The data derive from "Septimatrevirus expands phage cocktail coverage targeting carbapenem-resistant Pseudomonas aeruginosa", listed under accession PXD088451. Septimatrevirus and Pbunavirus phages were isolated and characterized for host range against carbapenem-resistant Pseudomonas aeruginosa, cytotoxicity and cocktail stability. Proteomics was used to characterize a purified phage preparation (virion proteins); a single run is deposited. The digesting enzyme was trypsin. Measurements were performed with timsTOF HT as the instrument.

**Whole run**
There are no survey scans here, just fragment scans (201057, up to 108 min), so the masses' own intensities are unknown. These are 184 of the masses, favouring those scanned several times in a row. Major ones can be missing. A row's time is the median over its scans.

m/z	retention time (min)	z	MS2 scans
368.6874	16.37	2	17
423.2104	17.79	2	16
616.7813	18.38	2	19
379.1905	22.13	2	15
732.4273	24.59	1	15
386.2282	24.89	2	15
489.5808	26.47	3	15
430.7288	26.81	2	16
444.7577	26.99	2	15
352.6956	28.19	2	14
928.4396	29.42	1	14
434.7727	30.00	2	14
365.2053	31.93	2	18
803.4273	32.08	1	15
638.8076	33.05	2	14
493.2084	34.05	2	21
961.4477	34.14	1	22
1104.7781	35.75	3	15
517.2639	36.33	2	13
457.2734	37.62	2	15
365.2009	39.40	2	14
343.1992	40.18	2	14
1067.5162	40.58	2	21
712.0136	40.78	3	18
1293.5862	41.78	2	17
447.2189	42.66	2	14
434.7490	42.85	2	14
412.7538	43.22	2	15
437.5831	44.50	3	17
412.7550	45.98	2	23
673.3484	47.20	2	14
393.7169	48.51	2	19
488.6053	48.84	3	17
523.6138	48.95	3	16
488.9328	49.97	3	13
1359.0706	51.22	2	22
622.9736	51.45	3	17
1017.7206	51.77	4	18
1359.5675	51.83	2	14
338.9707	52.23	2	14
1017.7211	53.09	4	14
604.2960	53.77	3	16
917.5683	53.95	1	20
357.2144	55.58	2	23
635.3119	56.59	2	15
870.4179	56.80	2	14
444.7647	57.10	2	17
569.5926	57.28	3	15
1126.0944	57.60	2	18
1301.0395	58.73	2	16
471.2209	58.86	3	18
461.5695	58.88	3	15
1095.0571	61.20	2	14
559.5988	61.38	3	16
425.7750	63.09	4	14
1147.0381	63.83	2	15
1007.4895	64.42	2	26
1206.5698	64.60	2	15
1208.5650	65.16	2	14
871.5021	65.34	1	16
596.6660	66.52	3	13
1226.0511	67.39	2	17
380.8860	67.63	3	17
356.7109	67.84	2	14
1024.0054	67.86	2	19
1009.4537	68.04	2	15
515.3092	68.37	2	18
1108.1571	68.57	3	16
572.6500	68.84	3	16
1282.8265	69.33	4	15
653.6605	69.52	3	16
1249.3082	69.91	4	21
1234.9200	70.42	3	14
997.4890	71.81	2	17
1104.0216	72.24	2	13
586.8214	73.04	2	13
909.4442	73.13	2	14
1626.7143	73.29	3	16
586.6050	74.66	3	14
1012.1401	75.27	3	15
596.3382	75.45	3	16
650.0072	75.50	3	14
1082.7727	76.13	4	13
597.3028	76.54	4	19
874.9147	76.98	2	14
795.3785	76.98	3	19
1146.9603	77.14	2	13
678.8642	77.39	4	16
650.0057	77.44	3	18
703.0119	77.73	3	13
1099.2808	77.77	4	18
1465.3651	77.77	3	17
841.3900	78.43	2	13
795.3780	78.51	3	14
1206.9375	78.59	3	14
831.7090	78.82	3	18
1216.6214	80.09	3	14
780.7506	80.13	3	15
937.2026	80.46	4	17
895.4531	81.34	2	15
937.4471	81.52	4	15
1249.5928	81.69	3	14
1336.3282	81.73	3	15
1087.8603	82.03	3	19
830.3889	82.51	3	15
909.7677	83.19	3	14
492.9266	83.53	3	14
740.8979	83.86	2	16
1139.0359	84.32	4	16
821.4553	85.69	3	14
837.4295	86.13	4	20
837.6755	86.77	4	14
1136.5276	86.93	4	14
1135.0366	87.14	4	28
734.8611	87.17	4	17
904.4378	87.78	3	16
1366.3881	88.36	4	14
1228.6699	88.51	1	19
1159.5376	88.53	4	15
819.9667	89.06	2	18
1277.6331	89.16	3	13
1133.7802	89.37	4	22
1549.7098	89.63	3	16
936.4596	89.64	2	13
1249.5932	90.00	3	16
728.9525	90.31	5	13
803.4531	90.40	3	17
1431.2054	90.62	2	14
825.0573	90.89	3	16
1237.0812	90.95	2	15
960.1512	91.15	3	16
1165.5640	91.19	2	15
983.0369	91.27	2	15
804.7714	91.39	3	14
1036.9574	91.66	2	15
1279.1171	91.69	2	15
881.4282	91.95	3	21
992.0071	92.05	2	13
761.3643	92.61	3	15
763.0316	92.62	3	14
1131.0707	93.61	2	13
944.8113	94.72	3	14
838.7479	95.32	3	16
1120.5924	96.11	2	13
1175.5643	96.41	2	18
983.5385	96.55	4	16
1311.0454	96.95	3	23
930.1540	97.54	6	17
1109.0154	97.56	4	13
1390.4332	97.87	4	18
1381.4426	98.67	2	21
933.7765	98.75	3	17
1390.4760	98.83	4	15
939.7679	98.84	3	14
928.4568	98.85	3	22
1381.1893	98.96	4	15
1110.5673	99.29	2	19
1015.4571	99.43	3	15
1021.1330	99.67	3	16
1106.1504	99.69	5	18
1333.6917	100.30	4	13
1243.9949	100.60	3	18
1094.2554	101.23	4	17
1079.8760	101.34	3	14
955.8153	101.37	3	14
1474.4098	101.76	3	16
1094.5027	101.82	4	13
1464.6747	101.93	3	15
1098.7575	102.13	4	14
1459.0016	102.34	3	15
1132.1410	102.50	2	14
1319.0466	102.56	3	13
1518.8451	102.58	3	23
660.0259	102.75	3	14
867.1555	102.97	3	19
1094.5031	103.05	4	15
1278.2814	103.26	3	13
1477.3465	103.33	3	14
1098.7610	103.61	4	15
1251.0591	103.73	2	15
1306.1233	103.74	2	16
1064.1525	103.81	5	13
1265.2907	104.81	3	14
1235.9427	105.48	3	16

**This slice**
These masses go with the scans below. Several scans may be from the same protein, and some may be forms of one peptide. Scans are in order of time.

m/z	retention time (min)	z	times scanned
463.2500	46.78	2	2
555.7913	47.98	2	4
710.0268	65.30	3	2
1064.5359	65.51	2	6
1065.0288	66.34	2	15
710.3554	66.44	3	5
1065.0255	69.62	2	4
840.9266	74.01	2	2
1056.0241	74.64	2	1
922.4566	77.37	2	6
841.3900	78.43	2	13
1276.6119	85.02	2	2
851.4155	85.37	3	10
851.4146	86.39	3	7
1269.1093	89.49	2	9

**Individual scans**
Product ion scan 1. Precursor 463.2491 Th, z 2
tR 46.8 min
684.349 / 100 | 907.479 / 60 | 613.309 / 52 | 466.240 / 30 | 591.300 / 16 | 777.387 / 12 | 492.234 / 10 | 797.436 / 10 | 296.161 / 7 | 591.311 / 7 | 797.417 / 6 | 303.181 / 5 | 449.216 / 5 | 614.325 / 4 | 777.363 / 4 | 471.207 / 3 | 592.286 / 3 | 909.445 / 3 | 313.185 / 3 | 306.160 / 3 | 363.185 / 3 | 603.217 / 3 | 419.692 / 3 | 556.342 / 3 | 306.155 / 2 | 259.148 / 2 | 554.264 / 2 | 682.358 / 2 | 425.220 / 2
Sequence: QLAFYQR
Posterior probability: 99%
Also possible: none in contention
Peak identities: 303.181 -> y(2), 466.240 -> y(3), 613.309 -> y(4), 684.349 -> y(5), 797.436 -> y(6), 313.185 -> b(3), 449.216 -> y(3)-NH3, 296.161 -> b(3)-NH3

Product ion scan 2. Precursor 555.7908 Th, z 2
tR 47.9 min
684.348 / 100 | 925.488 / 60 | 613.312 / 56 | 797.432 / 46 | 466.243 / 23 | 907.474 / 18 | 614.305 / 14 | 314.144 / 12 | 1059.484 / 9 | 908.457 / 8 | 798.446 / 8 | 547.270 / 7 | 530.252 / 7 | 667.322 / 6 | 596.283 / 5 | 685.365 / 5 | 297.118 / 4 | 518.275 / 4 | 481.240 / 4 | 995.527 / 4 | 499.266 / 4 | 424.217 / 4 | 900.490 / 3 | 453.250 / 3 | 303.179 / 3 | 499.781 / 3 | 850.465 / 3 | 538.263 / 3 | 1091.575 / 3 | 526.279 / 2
Against scan 1, the neutral mass is about 185.08 Da heavier. Recurring here: scan 1's y(2), y(3), y(4), y(5) and y(6).
Sequence: GQQLAFYQR
Posterior probability: 99%
Also possible: none in contention
Peak identities: 303.179 -> y(2), 466.243 -> y(3), 613.312 -> y(4), 684.348 -> y(5), 797.432 -> y(6), 925.488 -> y(7), 314.144 -> b(3), 596.283 -> y(4)-NH3, 667.322 -> y(5)-NH3, 908.457 -> y(7)-NH3, 297.118 -> b(3)-NH3, 481.240 -> b(5)-NH3

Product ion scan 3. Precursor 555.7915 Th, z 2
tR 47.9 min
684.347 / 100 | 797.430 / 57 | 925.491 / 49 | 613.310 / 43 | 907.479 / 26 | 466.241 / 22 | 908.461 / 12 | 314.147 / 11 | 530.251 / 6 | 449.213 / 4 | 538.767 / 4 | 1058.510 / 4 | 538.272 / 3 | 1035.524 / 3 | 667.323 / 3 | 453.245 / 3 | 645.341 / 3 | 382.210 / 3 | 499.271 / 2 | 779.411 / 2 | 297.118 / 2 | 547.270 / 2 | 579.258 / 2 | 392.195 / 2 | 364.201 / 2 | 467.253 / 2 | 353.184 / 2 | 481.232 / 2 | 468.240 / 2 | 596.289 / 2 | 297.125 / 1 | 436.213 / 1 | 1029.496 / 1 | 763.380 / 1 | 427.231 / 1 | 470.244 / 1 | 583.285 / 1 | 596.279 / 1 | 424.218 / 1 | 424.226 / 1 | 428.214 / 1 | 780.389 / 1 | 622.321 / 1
The same precursor as scan 2 and at about the same time. Shared peaks include scan 2's b(3), y(3), y(4), y(5), y(6) and y(7).
Sequence: GQQLAFYQR
Posterior probability: 99%
Also possible: none in contention
Peak identities: 466.241 -> y(3), 613.310 -> y(4), 684.347 -> y(5), 797.430 -> y(6), 925.491 -> y(7), 314.147 -> b(3), 427.231 -> b(4), 645.341 -> b(6), 449.213 -> y(3)-NH3, 596.279 -> y(4)-NH3, 667.323 -> y(5)-NH3, 908.461 -> y(7)-NH3, 297.118 -> b(3)-NH3, 547.270 -> precursor-NH3++

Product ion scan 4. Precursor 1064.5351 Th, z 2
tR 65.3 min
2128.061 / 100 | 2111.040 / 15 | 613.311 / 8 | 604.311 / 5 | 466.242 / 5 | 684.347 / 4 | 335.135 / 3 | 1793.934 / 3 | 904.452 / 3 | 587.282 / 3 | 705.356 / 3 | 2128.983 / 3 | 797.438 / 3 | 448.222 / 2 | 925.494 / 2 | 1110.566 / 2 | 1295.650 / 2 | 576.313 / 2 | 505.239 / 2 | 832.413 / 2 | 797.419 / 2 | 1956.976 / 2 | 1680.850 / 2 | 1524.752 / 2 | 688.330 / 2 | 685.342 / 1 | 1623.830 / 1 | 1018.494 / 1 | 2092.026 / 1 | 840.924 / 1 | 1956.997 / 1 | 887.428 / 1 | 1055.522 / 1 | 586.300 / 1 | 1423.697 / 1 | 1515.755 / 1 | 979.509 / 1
Compared with scan 3, this peptide measures about 1017.49 Da heavier. Recurring here: that scan's y(3), y(4), y(5), y(6) and y(7).
Sequence: GNYIGVTQANGQQLAFYQR
Posterior probability: 99%
Also possible: none in contention
Peak identities: 466.242 -> y(3), 613.311 -> y(4), 684.347 -> y(5), 797.438 -> y(6), 925.494 -> y(7), 1110.566 -> y(9), 1295.650 -> y(11), 1423.697 -> y(12), 1524.752 -> y(13), 1623.830 -> y(14), 1680.850 -> y(15), 840.924 -> y(15)++, 1793.934 -> y(16), 1956.997 -> y(17), 335.135 -> b(3), 448.222 -> b(4), 505.239 -> b(5), 604.311 -> b(6), 705.356 -> b(7), 904.452 -> b(9), 1018.494 -> b(10), 1515.755 -> b(15), 832.413 -> y(15)-NH3++, 586.300 -> b(6)-H2O, 587.282 -> b(6)-NH3, 688.330 -> b(7)-NH3, 887.428 -> b(9)-NH3, 576.313 -> a(6), 1055.522 -> precursor-H2O++, 2128.061 -> precursor

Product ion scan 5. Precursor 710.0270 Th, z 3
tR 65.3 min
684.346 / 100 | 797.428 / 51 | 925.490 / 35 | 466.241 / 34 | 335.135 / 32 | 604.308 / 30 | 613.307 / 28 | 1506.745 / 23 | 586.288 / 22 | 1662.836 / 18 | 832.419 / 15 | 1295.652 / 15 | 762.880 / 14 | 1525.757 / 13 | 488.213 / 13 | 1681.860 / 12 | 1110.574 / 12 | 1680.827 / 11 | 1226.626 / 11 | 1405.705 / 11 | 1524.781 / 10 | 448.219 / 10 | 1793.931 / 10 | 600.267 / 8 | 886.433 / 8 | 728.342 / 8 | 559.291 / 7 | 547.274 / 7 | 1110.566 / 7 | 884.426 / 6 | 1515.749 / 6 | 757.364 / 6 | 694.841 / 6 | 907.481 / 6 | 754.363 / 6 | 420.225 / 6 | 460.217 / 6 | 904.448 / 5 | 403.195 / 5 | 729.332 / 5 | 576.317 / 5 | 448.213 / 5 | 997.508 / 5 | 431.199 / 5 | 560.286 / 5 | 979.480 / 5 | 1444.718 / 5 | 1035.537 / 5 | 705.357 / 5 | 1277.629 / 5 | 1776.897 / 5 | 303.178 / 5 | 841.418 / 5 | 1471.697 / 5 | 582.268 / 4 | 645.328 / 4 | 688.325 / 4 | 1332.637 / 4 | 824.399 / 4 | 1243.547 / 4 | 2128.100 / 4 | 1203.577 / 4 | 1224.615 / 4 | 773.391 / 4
The same neutral mass as scan 4, at another charge and at about the same time. The peaks in common include scan 4's y(3), y(4), y(5), y(6), y(7), y(9), y(11) and y(16).
Sequence: GNYIGVTQANGQQLAFYQR
Posterior probability: 99%
Also possible: none in contention
Peak identities: 303.178 -> y(2), 466.241 -> y(3), 613.307 -> y(4), 684.346 -> y(5), 797.428 -> y(6), 925.490 -> y(7), 1110.566 -> y(9), 1224.615 -> y(10), 1295.652 -> y(11), 762.880 -> y(13)++, 1793.931 -> y(16), 335.135 -> b(3), 448.219 -> b(4), 604.308 -> b(6), 705.357 -> b(7), 904.448 -> b(9), 1203.577 -> b(12), 1444.718 -> b(14), 1515.749 -> b(15), 1662.836 -> b(16), 547.274 -> y(9)-NH3++, 1506.745 -> y(13)-H2O, 754.363 -> y(13)-NH3++, 832.419 -> y(15)-NH3++, 1776.897 -> y(16)-NH3, 488.213 -> b(5)-NH3, 688.325 -> b(7)-NH3, 886.433 -> b(9)-H2O, 420.225 -> a(4), 576.317 -> a(6)

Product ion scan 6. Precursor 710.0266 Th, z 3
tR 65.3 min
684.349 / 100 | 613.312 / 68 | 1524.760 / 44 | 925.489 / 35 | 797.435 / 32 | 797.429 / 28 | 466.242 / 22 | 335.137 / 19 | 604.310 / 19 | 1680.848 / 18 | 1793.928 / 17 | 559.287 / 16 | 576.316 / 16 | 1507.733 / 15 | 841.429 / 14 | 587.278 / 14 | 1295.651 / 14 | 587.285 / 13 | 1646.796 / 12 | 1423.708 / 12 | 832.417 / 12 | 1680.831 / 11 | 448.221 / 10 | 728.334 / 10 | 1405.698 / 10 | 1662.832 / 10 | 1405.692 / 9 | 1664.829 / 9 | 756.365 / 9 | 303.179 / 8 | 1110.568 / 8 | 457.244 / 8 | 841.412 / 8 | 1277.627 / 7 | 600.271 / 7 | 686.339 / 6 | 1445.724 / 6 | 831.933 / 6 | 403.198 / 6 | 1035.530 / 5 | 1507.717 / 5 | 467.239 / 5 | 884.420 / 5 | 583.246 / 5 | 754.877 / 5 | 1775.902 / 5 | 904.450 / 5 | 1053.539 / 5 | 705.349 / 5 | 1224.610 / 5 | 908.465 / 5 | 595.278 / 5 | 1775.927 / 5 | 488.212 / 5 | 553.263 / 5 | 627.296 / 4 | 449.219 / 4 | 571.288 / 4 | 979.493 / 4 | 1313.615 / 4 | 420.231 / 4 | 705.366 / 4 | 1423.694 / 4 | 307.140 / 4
Same precursor as scan 5 and at about the same time. The peaks in common include that scan's y(4), y(5), y(6), y(7), y(9), y(10), y(11) and y(16).
Sequence: GNYIGVTQANGQQLAFYQR
Posterior probability: 99%
Also possible: none in contention
Peak identities: 303.179 -> y(2), 466.242 -> y(3), 613.312 -> y(4), 684.349 -> y(5), 797.429 -> y(6), 925.489 -> y(7), 1053.539 -> y(8), 1110.568 -> y(9), 1224.610 -> y(10), 1295.651 -> y(11), 1423.708 -> y(12), 1524.760 -> y(13), 1680.848 -> y(15), 1793.928 -> y(16), 335.137 -> b(3), 448.221 -> b(4), 604.310 -> b(6), 705.349 -> b(7), 904.450 -> b(9), 1662.832 -> b(16), 449.219 -> y(3)-NH3, 908.465 -> y(7)-NH3, 1507.733 -> y(13)-NH3, 831.933 -> y(15)-H2O++, 832.417 -> y(15)-NH3++, 1775.927 -> y(16)-H2O, 488.212 -> b(5)-NH3, 587.285 -> b(6)-NH3, 1313.615 -> b(13)-H2O, 307.140 -> a(3), 576.316 -> a(6)

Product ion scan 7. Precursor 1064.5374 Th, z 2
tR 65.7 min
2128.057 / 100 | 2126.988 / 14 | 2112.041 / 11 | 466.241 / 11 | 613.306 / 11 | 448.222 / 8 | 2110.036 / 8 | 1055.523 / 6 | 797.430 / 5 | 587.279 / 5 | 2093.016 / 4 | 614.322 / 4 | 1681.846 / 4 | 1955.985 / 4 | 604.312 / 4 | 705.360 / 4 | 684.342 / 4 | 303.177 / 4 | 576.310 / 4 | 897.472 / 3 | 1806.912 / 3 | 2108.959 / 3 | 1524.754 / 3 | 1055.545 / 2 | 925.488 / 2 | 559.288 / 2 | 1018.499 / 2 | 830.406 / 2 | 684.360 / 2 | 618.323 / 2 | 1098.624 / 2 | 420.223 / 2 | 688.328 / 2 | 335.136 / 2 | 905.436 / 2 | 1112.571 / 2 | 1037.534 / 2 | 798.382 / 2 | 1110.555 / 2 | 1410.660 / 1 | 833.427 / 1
Same neutral mass as scan 5, in a different charge state and at about the same time. The peaks in common include that scan's b(7), y(2), y(3), y(4), y(5), y(6), y(7) and y(9).
Sequence: GNYIGVTQANGQQLAFYQR
Posterior probability: 99%
Also possible: none in contention
Peak identities: 303.177 -> y(2), 466.241 -> y(3), 613.306 -> y(4), 684.342 -> y(5), 797.430 -> y(6), 925.488 -> y(7), 1110.555 -> y(9), 1524.754 -> y(13), 897.472 -> y(16)++, 335.136 -> b(3), 448.222 -> b(4), 604.312 -> b(6), 705.360 -> b(7), 833.427 -> b(8), 1018.499 -> b(10), 587.279 -> b(6)-NH3, 688.328 -> b(7)-NH3, 420.223 -> a(4), 1055.523 -> precursor-H2O++, 2128.057 -> precursor

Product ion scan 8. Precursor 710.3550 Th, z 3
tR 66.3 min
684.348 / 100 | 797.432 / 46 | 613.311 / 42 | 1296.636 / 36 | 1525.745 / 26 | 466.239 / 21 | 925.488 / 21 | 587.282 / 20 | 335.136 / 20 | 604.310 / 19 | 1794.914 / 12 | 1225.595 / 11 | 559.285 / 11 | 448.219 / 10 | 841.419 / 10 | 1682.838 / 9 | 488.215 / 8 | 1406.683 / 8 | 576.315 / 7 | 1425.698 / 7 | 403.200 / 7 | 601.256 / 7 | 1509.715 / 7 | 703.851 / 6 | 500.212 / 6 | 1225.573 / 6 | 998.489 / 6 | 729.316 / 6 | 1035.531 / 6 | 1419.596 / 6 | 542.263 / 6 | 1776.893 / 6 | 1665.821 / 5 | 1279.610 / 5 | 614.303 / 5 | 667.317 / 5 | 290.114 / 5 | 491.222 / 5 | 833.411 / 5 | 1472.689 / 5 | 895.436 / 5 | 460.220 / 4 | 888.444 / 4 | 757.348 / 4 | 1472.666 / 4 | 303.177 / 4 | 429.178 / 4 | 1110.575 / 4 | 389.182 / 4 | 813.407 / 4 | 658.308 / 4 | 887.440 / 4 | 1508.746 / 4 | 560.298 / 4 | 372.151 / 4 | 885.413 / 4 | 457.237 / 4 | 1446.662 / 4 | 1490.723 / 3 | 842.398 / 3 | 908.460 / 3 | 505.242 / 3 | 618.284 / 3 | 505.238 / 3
Against scan 7, the neutral mass is about 0.98 Da heavier. Recurring here: scan 7's b(8), y(2), y(3), y(4), y(5), y(6), y(7) and y(9). Shifted by that mass: scan 7's y(13) to 1525.745.
Sequence: GNYIGVTQAN[Deamidated]GQQLAFYQR
Posterior probability: 98%
Also possible: none in contention
Peak identities: 303.177 -> y(2), 466.239 -> y(3), 613.311 -> y(4), 684.348 -> y(5), 797.432 -> y(6), 925.488 -> y(7), 1110.575 -> y(9), 1225.595 -> y(10), 1296.636 -> y(11), 1525.745 -> y(13), 841.419 -> y(15)++, 1794.914 -> y(16), 335.136 -> b(3), 448.219 -> b(4), 505.242 -> b(5), 604.310 -> b(6), 833.411 -> b(8), 667.317 -> y(5)-NH3, 908.460 -> y(7)-NH3, 1279.610 -> y(11)-NH3, 1776.893 -> y(16)-H2O, 488.215 -> b(5)-NH3, 587.282 -> b(6)-NH3, 576.315 -> a(6), 372.151 -> int(QAN[Deamidated]G)

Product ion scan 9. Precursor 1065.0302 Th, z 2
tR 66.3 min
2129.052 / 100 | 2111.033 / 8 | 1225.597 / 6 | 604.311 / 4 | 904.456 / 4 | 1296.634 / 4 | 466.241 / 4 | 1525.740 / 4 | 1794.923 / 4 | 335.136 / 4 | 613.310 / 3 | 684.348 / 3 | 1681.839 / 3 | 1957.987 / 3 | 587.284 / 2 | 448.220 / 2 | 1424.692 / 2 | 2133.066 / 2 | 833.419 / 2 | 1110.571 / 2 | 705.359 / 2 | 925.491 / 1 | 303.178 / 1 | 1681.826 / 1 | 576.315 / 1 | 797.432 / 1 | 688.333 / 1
The same neutral mass as scan 8, at another charge and at about the same time. Shared peaks include that scan's y(5), y(6), y(7), y(9), y(10), y(11), y(13) and y(16).
Sequence: GNYIGVTQAN[Deamidated]GQQLAFYQR
Posterior probability: 99%
Also possible: none in contention
Peak identities: 303.178 -> y(2), 466.241 -> y(3), 613.310 -> y(4), 684.348 -> y(5), 797.432 -> y(6), 925.491 -> y(7), 1110.571 -> y(9), 1225.597 -> y(10), 1296.634 -> y(11), 1424.692 -> y(12), 1525.740 -> y(13), 1681.826 -> y(15), 1794.923 -> y(16), 1957.987 -> y(17), 335.136 -> b(3), 448.220 -> b(4), 604.311 -> b(6), 705.359 -> b(7), 833.419 -> b(8), 904.456 -> b(9), 587.284 -> b(6)-NH3, 688.333 -> b(7)-NH3, 576.315 -> a(6), 2129.052 -> precursor

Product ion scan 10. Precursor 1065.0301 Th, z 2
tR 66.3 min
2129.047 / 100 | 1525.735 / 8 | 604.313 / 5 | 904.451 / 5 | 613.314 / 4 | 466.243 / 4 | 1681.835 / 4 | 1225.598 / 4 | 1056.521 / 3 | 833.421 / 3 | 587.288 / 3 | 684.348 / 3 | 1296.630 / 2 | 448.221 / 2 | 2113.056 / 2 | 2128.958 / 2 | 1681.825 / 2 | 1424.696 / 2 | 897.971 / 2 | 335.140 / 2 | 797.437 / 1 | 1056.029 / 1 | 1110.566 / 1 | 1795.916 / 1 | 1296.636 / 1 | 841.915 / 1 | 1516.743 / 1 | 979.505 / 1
The same precursor as scan 9 and at about the same time. Shared peaks include scan 9's y(5), y(6), y(9), y(10), y(11), y(12), y(13) and y(15).
Sequence: GNYIGVTQAN[Deamidated]GQQLAFYQR
Posterior probability: 98%
Also possible: none in contention
Peak identities: 466.243 -> y(3), 613.314 -> y(4), 684.348 -> y(5), 797.437 -> y(6), 1110.566 -> y(9), 1225.598 -> y(10), 1296.636 -> y(11), 1424.696 -> y(12), 1525.735 -> y(13), 1681.825 -> y(15), 897.971 -> y(16)++, 979.505 -> y(17)++, 335.140 -> b(3), 448.221 -> b(4), 604.313 -> b(6), 833.421 -> b(8), 904.451 -> b(9), 1516.743 -> b(15), 587.288 -> b(6)-NH3, 1056.029 -> precursor-H2O++, 1056.521 -> precursor-NH3++, 2129.047 -> precursor

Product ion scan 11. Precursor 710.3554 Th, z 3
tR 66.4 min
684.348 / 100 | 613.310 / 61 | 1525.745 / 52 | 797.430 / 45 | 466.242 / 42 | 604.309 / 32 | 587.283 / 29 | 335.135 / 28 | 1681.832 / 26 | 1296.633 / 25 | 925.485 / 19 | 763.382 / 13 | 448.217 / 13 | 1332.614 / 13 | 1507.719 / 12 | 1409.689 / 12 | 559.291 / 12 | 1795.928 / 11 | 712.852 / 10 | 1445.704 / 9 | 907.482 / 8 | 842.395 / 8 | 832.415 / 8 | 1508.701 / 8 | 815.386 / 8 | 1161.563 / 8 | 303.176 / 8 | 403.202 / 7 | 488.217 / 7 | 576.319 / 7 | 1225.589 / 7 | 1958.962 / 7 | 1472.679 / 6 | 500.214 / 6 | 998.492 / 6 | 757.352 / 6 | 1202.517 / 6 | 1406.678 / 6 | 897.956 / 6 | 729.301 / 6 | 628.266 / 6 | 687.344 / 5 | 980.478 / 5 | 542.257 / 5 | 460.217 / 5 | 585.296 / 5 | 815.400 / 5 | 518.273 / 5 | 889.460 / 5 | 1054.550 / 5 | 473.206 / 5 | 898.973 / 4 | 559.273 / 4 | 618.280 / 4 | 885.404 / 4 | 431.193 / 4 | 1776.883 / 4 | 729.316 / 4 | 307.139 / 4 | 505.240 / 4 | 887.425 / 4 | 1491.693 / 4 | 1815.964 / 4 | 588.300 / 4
The same precursor as scan 8 and at about the same time. The peaks in common include that scan's y(3), y(4), y(5), y(6), y(7), y(10), y(11) and y(13).
Sequence: GNYIGVTQAN[Deamidated]GQQLAFYQR
Posterior probability: 90%
Also possible: GNYIGVTQANGQ[Deamidated]QLAFYQR (5%)
The site of the modification is ambiguous.
Peak identities for the leading candidate: 303.176 -> y(2), 466.242 -> y(3), 613.310 -> y(4), 684.348 -> y(5), 797.430 -> y(6), 925.485 -> y(7), 1225.589 -> y(10), 1296.633 -> y(11), 712.852 -> y(12)++, 1525.745 -> y(13), 763.382 -> y(13)++, 1681.832 -> y(15), 897.956 -> y(16)++, 335.135 -> b(3), 448.217 -> b(4), 505.240 -> b(5), 604.309 -> b(6), 1332.614 -> b(13), 1445.704 -> b(14), 1507.719 -> y(13)-H2O, 1508.701 -> y(13)-NH3, 832.415 -> y(15)-H2O++, 1776.883 -> y(16)-H2O, 889.460 -> y(16)-NH3++, 431.193 -> b(4)-NH3, 488.217 -> b(5)-NH3, 587.283 -> b(6)-NH3, 687.344 -> b(7)-H2O, 815.400 -> b(8)-H2O, 887.425 -> b(9)-NH3, 307.139 -> a(3)

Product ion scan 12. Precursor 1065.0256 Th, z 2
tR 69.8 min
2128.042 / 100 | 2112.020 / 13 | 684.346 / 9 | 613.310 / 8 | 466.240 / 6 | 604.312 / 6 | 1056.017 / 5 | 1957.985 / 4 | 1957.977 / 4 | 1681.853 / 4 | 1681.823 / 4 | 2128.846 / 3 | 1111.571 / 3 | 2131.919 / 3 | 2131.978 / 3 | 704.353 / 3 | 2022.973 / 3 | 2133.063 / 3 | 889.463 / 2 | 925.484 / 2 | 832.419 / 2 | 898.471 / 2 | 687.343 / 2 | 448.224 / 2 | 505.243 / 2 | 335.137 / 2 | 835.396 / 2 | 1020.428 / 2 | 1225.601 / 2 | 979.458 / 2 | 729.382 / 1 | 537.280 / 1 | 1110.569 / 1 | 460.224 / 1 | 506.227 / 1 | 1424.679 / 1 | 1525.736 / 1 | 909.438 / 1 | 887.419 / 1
Same neutral mass as scan 8, at another charge, but 4 min later. The peaks in common include scan 8's b(6), y(3), y(4), y(5), y(7), y(9), y(10) and y(13).
Sequence: GNYIGVTQAN[Deamidated]GQQLAFYQR
Posterior probability: 98%
Also possible: none in contention
Peak identities: 466.240 -> y(3), 613.310 -> y(4), 684.346 -> y(5), 925.484 -> y(7), 1110.569 -> y(9), 1225.601 -> y(10), 1424.679 -> y(12), 1525.736 -> y(13), 1681.823 -> y(15), 1957.977 -> y(17), 335.137 -> b(3), 448.224 -> b(4), 505.243 -> b(5), 604.312 -> b(6), 832.419 -> y(15)-H2O++, 889.463 -> y(16)-NH3++, 687.343 -> b(7)-H2O, 887.419 -> b(9)-NH3, 1056.017 -> precursor-H2O++

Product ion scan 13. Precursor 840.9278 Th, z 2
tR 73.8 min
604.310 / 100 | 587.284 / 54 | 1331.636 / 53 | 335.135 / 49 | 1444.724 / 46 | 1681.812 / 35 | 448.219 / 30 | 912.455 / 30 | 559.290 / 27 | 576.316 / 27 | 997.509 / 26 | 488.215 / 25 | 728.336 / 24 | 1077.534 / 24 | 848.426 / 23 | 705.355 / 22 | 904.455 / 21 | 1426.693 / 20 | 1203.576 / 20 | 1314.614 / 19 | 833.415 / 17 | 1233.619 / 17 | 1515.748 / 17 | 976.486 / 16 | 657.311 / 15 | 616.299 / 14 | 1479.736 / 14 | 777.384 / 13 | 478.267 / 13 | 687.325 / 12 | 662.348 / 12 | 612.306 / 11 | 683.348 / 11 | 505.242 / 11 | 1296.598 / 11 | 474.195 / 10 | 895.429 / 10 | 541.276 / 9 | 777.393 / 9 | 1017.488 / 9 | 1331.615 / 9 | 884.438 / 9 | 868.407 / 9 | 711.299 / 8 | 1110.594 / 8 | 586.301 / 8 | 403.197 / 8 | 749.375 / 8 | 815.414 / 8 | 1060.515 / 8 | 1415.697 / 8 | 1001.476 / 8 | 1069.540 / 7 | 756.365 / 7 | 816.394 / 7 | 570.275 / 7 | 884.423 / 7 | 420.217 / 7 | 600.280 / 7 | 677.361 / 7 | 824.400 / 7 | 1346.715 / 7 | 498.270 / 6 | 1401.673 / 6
Relative to scan 4, this peptide measures about 447.21 Da lighter. The peaks in common include that scan's b(3), b(4), b(5), b(6), b(7), b(9) and b(15). Moved by the same mass: scan 4's y(7) to 478.267 (y(4) here), y(11) to 848.426 (y(8) here), y(12) to 976.486 (y(9) here), y(13) to 1077.534 (y(10) here), y(15) to 1233.619 (y(12) here).
Sequence: GNYIGVTQANGQQLAF
Posterior probability: 99%
Also possible: none in contention
Peak identities: 478.267 -> y(4), 777.393 -> y(7), 848.426 -> y(8), 976.486 -> y(9), 1077.534 -> y(10), 1233.619 -> y(12), 1346.715 -> y(13), 335.135 -> b(3), 448.219 -> b(4), 505.242 -> b(5), 604.310 -> b(6), 705.355 -> b(7), 833.415 -> b(8), 904.455 -> b(9), 1203.576 -> b(12), 1331.636 -> b(13), 1444.724 -> b(14), 1515.748 -> b(15), 1060.515 -> y(10)-NH3, 488.215 -> b(5)-NH3, 586.301 -> b(6)-H2O, 587.284 -> b(6)-NH3, 815.414 -> b(8)-H2O, 816.394 -> b(8)-NH3, 1001.476 -> b(10)-NH3, 1314.614 -> b(13)-NH3, 576.316 -> a(6), 677.361 -> a(7)

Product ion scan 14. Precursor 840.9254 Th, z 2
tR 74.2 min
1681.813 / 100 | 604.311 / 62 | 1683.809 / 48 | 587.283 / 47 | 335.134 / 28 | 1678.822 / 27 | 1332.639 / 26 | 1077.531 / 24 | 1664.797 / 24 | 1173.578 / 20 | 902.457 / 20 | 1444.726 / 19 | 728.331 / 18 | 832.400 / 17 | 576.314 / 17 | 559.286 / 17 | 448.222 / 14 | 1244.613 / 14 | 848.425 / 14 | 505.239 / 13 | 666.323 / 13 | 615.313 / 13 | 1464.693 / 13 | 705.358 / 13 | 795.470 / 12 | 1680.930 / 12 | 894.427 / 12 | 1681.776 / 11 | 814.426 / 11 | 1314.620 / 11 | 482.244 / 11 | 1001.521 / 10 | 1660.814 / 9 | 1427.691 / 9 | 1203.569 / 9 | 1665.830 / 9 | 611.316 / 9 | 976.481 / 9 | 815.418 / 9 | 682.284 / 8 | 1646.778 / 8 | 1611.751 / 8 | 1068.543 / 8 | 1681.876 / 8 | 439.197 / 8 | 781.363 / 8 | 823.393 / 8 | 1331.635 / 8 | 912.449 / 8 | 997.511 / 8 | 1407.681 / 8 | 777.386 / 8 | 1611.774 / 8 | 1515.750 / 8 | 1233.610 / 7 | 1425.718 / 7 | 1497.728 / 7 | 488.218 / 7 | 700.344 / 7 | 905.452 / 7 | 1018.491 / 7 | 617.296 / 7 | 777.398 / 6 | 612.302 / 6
Same precursor as scan 13 and at about the same time. Recurring here: that scan's b(13), b(14), b(15), y(7), y(8), y(9), y(10) and y(12).
Sequence: GNYIGVTQANGQQLAF
Posterior probability: 99%
Also possible: none in contention
Peak identities: 777.386 -> y(7), 848.425 -> y(8), 976.481 -> y(9), 1077.531 -> y(10), 1233.610 -> y(12), 335.134 -> b(3), 448.222 -> b(4), 505.239 -> b(5), 604.311 -> b(6), 705.358 -> b(7), 1018.491 -> b(10), 1203.569 -> b(12), 1331.635 -> b(13), 1444.726 -> b(14), 1515.750 -> b(15), 488.218 -> b(5)-NH3, 587.283 -> b(6)-NH3, 1314.620 -> b(13)-NH3, 1427.691 -> b(14)-NH3, 1497.728 -> b(15)-H2O, 576.314 -> a(6), 832.400 -> precursor-NH3++

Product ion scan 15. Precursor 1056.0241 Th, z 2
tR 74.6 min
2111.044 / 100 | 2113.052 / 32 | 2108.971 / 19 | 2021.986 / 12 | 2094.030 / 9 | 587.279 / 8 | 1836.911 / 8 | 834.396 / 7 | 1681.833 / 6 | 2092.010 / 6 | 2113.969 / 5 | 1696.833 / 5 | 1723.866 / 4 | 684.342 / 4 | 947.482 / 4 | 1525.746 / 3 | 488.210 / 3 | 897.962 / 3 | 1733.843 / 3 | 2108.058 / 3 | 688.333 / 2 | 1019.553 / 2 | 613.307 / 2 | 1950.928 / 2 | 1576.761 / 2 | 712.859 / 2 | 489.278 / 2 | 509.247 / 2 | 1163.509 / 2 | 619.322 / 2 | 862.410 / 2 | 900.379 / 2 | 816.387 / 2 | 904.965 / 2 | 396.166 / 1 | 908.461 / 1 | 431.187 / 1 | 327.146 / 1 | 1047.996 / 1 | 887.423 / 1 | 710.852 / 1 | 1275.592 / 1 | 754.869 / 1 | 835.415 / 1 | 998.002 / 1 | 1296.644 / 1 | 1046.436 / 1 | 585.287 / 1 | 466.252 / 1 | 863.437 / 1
Sequence: GN[Ammonia-loss]YIGVTQANGQQLAFYQR
Posterior probability: 35%
Also possible: anything else (65%)
Peak identities: 613.307 -> y(4), 684.342 -> y(5), 431.187 -> b(4), 488.210 -> b(5), 587.279 -> b(6), 688.333 -> b(7), 816.387 -> b(8), 887.423 -> b(9), 908.461 -> y(7)-NH3

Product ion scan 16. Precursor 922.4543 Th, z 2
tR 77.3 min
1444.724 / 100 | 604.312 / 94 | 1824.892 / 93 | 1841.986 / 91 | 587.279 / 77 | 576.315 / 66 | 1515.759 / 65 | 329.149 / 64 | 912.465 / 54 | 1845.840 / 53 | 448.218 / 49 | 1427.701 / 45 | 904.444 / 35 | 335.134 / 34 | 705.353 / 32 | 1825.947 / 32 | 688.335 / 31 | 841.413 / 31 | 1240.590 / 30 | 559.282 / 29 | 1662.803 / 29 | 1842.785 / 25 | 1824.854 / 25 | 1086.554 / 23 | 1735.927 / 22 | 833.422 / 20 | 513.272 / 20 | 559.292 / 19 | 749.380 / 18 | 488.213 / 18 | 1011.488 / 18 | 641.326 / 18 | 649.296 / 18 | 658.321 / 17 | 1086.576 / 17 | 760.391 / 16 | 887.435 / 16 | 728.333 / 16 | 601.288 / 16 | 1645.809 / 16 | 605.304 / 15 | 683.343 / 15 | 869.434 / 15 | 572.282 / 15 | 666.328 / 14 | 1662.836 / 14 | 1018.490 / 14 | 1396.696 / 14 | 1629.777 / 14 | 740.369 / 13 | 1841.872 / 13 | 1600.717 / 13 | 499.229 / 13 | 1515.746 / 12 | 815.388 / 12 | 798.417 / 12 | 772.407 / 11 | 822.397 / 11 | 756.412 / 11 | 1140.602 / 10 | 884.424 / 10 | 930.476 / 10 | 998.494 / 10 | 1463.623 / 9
Against scan 13, this peptide measures about 163.05 Da heavier. The peaks in common include that scan's b(3), b(4), b(6), b(7), b(8), b(9), b(14) and b(15). Moved by the same mass: that scan's y(4) to 641.326 (y(5) here), y(8) to 1011.488 (y(9) here), y(10) to 1240.590 (y(11) here), y(12) to 1396.696 (y(13) here).
Sequence: GNYIGVTQANGQQLAFY
Posterior probability: 99%
Also possible: none in contention
Peak identities: 329.149 -> y(2), 513.272 -> y(4), 641.326 -> y(5), 1011.488 -> y(9), 1240.590 -> y(11), 1396.696 -> y(13), 335.134 -> b(3), 448.218 -> b(4), 604.312 -> b(6), 705.353 -> b(7), 833.422 -> b(8), 904.444 -> b(9), 1018.490 -> b(10), 1444.724 -> b(14), 1515.759 -> b(15), 1662.836 -> b(16), 488.213 -> b(5)-NH3, 587.279 -> b(6)-NH3, 688.335 -> b(7)-NH3, 887.435 -> b(9)-NH3, 1427.701 -> b(14)-NH3, 1645.809 -> b(16)-NH3, 576.315 -> a(6)

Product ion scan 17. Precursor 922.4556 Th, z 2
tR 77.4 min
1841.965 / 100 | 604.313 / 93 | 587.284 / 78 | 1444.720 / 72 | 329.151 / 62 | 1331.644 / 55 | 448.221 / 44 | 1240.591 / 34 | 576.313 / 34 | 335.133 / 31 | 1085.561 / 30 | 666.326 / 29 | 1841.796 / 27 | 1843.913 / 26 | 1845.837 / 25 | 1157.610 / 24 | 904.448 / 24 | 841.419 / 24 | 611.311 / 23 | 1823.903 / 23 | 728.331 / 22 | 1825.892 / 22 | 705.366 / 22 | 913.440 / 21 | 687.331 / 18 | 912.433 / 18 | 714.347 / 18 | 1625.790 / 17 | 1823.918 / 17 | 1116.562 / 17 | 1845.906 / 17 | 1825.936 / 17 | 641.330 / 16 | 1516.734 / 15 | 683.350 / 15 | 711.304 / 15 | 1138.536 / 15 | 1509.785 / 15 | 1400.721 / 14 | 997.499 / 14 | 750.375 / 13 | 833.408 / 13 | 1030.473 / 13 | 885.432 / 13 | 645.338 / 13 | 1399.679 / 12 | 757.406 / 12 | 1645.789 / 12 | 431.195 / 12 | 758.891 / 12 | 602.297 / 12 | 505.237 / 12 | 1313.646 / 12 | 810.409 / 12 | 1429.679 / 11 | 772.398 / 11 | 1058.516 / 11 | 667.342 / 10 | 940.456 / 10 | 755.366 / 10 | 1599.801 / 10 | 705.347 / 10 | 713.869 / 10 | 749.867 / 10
The same precursor as scan 16 and at about the same time. The peaks in common include scan 16's b(6), b(7), b(8), b(9), b(14), y(2), y(5) and y(11).
Sequence: GNYIGVTQANGQQLAFY
Posterior probability: 99%
Also possible: none in contention
Peak identities: 329.151 -> y(2), 641.330 -> y(5), 940.456 -> y(8), 1240.591 -> y(11), 1509.785 -> y(14), 335.133 -> b(3), 448.221 -> b(4), 505.237 -> b(5), 604.313 -> b(6), 705.366 -> b(7), 833.408 -> b(8), 904.448 -> b(9), 1331.644 -> b(13), 1444.720 -> b(14), 431.195 -> b(4)-NH3, 587.284 -> b(6)-NH3, 1313.646 -> b(13)-H2O, 1645.789 -> b(16)-NH3, 576.313 -> a(6), 913.440 -> precursor-H2O++

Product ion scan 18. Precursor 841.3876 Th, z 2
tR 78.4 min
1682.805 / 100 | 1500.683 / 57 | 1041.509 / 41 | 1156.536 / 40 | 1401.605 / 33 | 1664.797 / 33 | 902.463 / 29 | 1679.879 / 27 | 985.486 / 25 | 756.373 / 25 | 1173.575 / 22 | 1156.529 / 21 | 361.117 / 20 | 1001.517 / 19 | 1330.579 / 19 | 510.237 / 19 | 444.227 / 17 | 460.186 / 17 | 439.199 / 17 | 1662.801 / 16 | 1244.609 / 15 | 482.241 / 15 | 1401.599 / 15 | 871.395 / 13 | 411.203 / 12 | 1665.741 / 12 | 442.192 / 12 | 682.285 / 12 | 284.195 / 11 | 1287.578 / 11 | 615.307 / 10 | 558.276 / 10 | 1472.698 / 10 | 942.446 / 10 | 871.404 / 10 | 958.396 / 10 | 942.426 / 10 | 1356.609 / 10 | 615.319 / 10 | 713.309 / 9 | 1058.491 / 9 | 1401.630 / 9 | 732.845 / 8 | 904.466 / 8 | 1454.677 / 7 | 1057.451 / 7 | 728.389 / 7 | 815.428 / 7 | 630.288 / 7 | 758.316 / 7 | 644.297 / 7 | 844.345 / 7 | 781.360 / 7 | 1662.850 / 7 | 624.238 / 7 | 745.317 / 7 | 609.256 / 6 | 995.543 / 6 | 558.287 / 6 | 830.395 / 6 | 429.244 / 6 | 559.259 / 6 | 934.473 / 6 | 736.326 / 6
Sequence: GILC[Carbamidomethyl]GGPTDAVDMNVY
Posterior probability: 99%
Also possible: none in contention
Peak identities: 284.195 -> b(3), 444.227 -> b(4), 558.276 -> b(6), 756.373 -> b(8), 871.395 -> b(9), 942.426 -> b(10), 1041.509 -> b(11), 1156.529 -> b(12), 1287.578 -> b(13), 1401.605 -> b(14), 1500.683 -> b(15), 624.238 -> y(5)-NH3, 361.117 -> int(DMN), 460.186 -> int(VDMN)

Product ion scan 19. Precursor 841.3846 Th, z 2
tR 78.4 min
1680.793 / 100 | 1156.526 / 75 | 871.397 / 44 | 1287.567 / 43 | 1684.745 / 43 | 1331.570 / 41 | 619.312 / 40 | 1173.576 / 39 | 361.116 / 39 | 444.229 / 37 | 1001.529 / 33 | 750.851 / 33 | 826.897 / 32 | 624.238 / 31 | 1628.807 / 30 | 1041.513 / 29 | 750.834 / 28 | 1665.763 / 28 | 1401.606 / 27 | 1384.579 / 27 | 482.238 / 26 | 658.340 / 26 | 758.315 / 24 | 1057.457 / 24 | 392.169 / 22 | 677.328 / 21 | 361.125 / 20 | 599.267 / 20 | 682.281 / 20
The same precursor as scan 18 and at about the same time. Recurring here: that scan's b(4), b(9), b(11), b(12), b(13) and b(14).
Sequence: GILC[Carbamidomethyl]GGPTDAVDMNVY
Posterior probability: 90%
Also possible: none in contention
Peak identities: 444.229 -> b(4), 871.397 -> b(9), 1041.513 -> b(11), 1156.526 -> b(12), 1287.567 -> b(13), 1401.606 -> b(14), 624.238 -> y(5)-NH3, 1384.579 -> b(14)-NH3, 361.116 -> int(DMN), 599.267 -> int(PTDAVD)

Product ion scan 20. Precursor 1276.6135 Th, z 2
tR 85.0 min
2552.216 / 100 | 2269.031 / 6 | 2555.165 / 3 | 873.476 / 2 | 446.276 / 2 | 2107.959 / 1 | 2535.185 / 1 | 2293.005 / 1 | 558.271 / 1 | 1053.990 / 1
Sequence: GILC[Carbamidomethyl]GGPTDAVDM[Oxidation]NVYANEIWLK
Posterior probability: 60%
Also possible: anything else (40%)
Peak identities: 446.276 -> y(3), 873.476 -> y(7), 2269.031 -> y(20), 558.271 -> b(6), 2293.005 -> b(21), 2552.216 -> precursor

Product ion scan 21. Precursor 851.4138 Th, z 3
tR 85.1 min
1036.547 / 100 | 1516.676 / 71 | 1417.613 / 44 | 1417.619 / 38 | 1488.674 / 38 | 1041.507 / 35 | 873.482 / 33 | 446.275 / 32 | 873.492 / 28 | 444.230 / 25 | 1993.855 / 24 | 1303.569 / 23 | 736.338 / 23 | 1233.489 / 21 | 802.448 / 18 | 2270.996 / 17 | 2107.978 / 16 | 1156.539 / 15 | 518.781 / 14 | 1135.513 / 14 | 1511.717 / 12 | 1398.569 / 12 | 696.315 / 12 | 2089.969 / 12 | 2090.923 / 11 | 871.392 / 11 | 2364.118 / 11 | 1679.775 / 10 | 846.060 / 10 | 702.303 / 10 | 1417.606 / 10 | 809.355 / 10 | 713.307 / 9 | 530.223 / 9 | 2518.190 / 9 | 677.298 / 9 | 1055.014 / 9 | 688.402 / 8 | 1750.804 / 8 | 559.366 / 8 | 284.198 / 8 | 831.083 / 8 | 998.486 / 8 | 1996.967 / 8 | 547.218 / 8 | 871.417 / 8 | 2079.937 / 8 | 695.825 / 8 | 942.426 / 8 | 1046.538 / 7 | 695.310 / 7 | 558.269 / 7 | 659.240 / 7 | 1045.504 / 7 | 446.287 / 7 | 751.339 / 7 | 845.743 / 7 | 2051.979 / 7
Relative to scan 18, the neutral mass is about 870.46 Da heavier. Shared peaks include scan 18's b(3), b(4), b(6), b(9), b(10), b(11) and b(12).
Sequence: GILC[Carbamidomethyl]GGPTDAVDM[Oxidation]NVYANEIWLK
Posterior probability: 99%
Also possible: none in contention
Peak identities: 446.275 -> y(3), 559.366 -> y(4), 688.402 -> y(5), 802.448 -> y(6), 873.482 -> y(7), 1036.547 -> y(8), 518.781 -> y(8)++, 1511.717 -> y(12), 2051.979 -> y(18), 1055.014 -> y(19)++, 284.198 -> b(3), 444.230 -> b(4), 558.269 -> b(6), 871.392 -> b(9), 942.426 -> b(10), 1041.507 -> b(11), 1156.539 -> b(12), 1303.569 -> b(13), 1417.606 -> b(14), 1516.676 -> b(15), 1750.804 -> b(17), 1993.855 -> b(19), 2364.118 -> y(21)-H2O, 1488.674 -> a(15), 845.743 -> precursor-NH3+++

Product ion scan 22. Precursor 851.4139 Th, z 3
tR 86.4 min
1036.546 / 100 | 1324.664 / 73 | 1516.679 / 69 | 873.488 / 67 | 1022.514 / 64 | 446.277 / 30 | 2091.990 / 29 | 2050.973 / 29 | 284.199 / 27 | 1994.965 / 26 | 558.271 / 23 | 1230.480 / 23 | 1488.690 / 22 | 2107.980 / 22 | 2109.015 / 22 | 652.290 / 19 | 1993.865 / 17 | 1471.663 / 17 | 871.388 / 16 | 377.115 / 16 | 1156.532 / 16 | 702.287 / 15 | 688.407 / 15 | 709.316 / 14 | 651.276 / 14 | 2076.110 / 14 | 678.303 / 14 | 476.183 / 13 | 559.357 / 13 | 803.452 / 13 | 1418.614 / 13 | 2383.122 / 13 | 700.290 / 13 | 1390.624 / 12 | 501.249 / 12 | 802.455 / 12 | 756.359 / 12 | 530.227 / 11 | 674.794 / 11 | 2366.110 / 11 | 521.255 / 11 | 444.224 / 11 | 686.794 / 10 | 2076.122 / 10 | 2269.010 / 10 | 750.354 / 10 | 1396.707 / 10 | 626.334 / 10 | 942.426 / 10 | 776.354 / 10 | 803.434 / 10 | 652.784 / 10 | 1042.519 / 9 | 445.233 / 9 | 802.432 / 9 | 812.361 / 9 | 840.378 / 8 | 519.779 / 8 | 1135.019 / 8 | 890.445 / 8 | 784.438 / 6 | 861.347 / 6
Same precursor as scan 21. Shared peaks include that scan's b(15), b(19), y(3), y(4), y(5), y(6), y(7) and y(8).
Sequence: GILC[Carbamidomethyl]GGPTDAVDM[Oxidation]NVYANEIWLK
Posterior probability: 99%
Also possible: none in contention
Peak identities: 446.277 -> y(3), 559.357 -> y(4), 688.407 -> y(5), 802.455 -> y(6), 873.488 -> y(7), 1036.546 -> y(8), 1396.707 -> y(11), 1994.965 -> y(17), 2109.015 -> y(19), 2269.010 -> y(20), 1135.019 -> y(20)++, 284.199 -> b(3), 444.224 -> b(4), 501.249 -> b(5), 558.271 -> b(6), 756.359 -> b(8), 871.388 -> b(9), 942.426 -> b(10), 1156.532 -> b(12), 1516.679 -> b(15), 1993.865 -> b(19), 784.438 -> y(6)-H2O, 2091.990 -> y(19)-NH3, 1488.690 -> a(15), 377.115 -> int(DM[Oxidation]N), 476.183 -> int(VDM[Oxidation]N)

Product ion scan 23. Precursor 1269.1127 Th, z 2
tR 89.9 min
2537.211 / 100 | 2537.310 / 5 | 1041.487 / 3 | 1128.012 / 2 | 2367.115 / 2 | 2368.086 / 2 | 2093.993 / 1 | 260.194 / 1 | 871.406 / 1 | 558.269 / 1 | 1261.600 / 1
Sequence: GILC[Carbamidomethyl]GGPTDAVDMN[Deamidated]VYANEIWLK
Posterior probability: 40%
Also possible: GILC[Carbamidomethyl]GGPTDAVDMNVYAN[Deamidated]EIWLK (40%); anything else (20%)
The site of the modification is ambiguous.
Peak identities for the leading candidate: 260.194 -> y(2), 2093.993 -> y(19), 2367.115 -> y(21), 558.269 -> b(6), 871.406 -> b(9), 1041.487 -> b(11), 2537.211 -> precursor

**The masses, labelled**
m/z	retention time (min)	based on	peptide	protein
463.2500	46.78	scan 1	QLAFYQR	Uncharacterized protein (A0A6M4B9K2)
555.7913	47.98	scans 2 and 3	GQQLAFYQR	Uncharacterized protein (A0A6M4B9K2)
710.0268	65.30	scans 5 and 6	GNYIGVTQANGQQLAFYQR	Uncharacterized protein (A0A6M4B9K2)
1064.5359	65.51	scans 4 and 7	GNYIGVTQANGQQLAFYQR	Uncharacterized protein (A0A6M4B9K2)
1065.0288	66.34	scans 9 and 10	GNYIGVTQAN[Deamidated]GQQLAFYQR	Uncharacterized protein (A0A6M4B9K2)
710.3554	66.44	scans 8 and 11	GNYIGVTQAN[Deamidated]GQQLAFYQR	Uncharacterized protein (A0A6M4B9K2)
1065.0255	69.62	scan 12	GNYIGVTQAN[Deamidated]GQQLAFYQR	Uncharacterized protein (A0A6M4B9K2)
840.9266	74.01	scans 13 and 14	GNYIGVTQANGQQLAF	Uncharacterized protein (A0A6M4B9K2)
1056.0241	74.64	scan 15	GN[Ammonia-loss]YIGVTQANGQQLAFYQR (only a guess)	Uncharacterized protein (A0A6M4B9K2), if the peptide is right
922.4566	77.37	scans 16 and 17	GNYIGVTQANGQQLAFY	Uncharacterized protein (A0A6M4B9K2)
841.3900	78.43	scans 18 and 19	GILC[Carbamidomethyl]GGPTDAVDMNVY	Uncharacterized protein (A0A6M4B9K2)
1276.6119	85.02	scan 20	GILC[Carbamidomethyl]GGPTDAVDM[Oxidation]NVYANEIWLK (uncertain)	Uncharacterized protein (A0A6M4B9K2), if the peptide is right
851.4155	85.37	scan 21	GILC[Carbamidomethyl]GGPTDAVDM[Oxidation]NVYANEIWLK	Uncharacterized protein (A0A6M4B9K2)
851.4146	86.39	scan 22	GILC[Carbamidomethyl]GGPTDAVDM[Oxidation]NVYANEIWLK	Uncharacterized protein (A0A6M4B9K2)
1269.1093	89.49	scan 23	GILC[Carbamidomethyl]GGPTDAVDMN[Deamidated]VYANEIWLK (only a guess)	Uncharacterized protein (A0A6M4B9K2), if the peptide is right

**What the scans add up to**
- Scans 1, 2, 3, 4, 5, 6, 7, 8, 9, 10, 11, 12, 13, 14, 16, 17, 18, 19, 21 and 22: 7 peptides of Uncharacterized protein (A0A6M4B9K2, Pseudomonas phage Epa15). These scans cover residues 315-356 of its 475 residues. Scans 15, 20 and 23 may belong here too.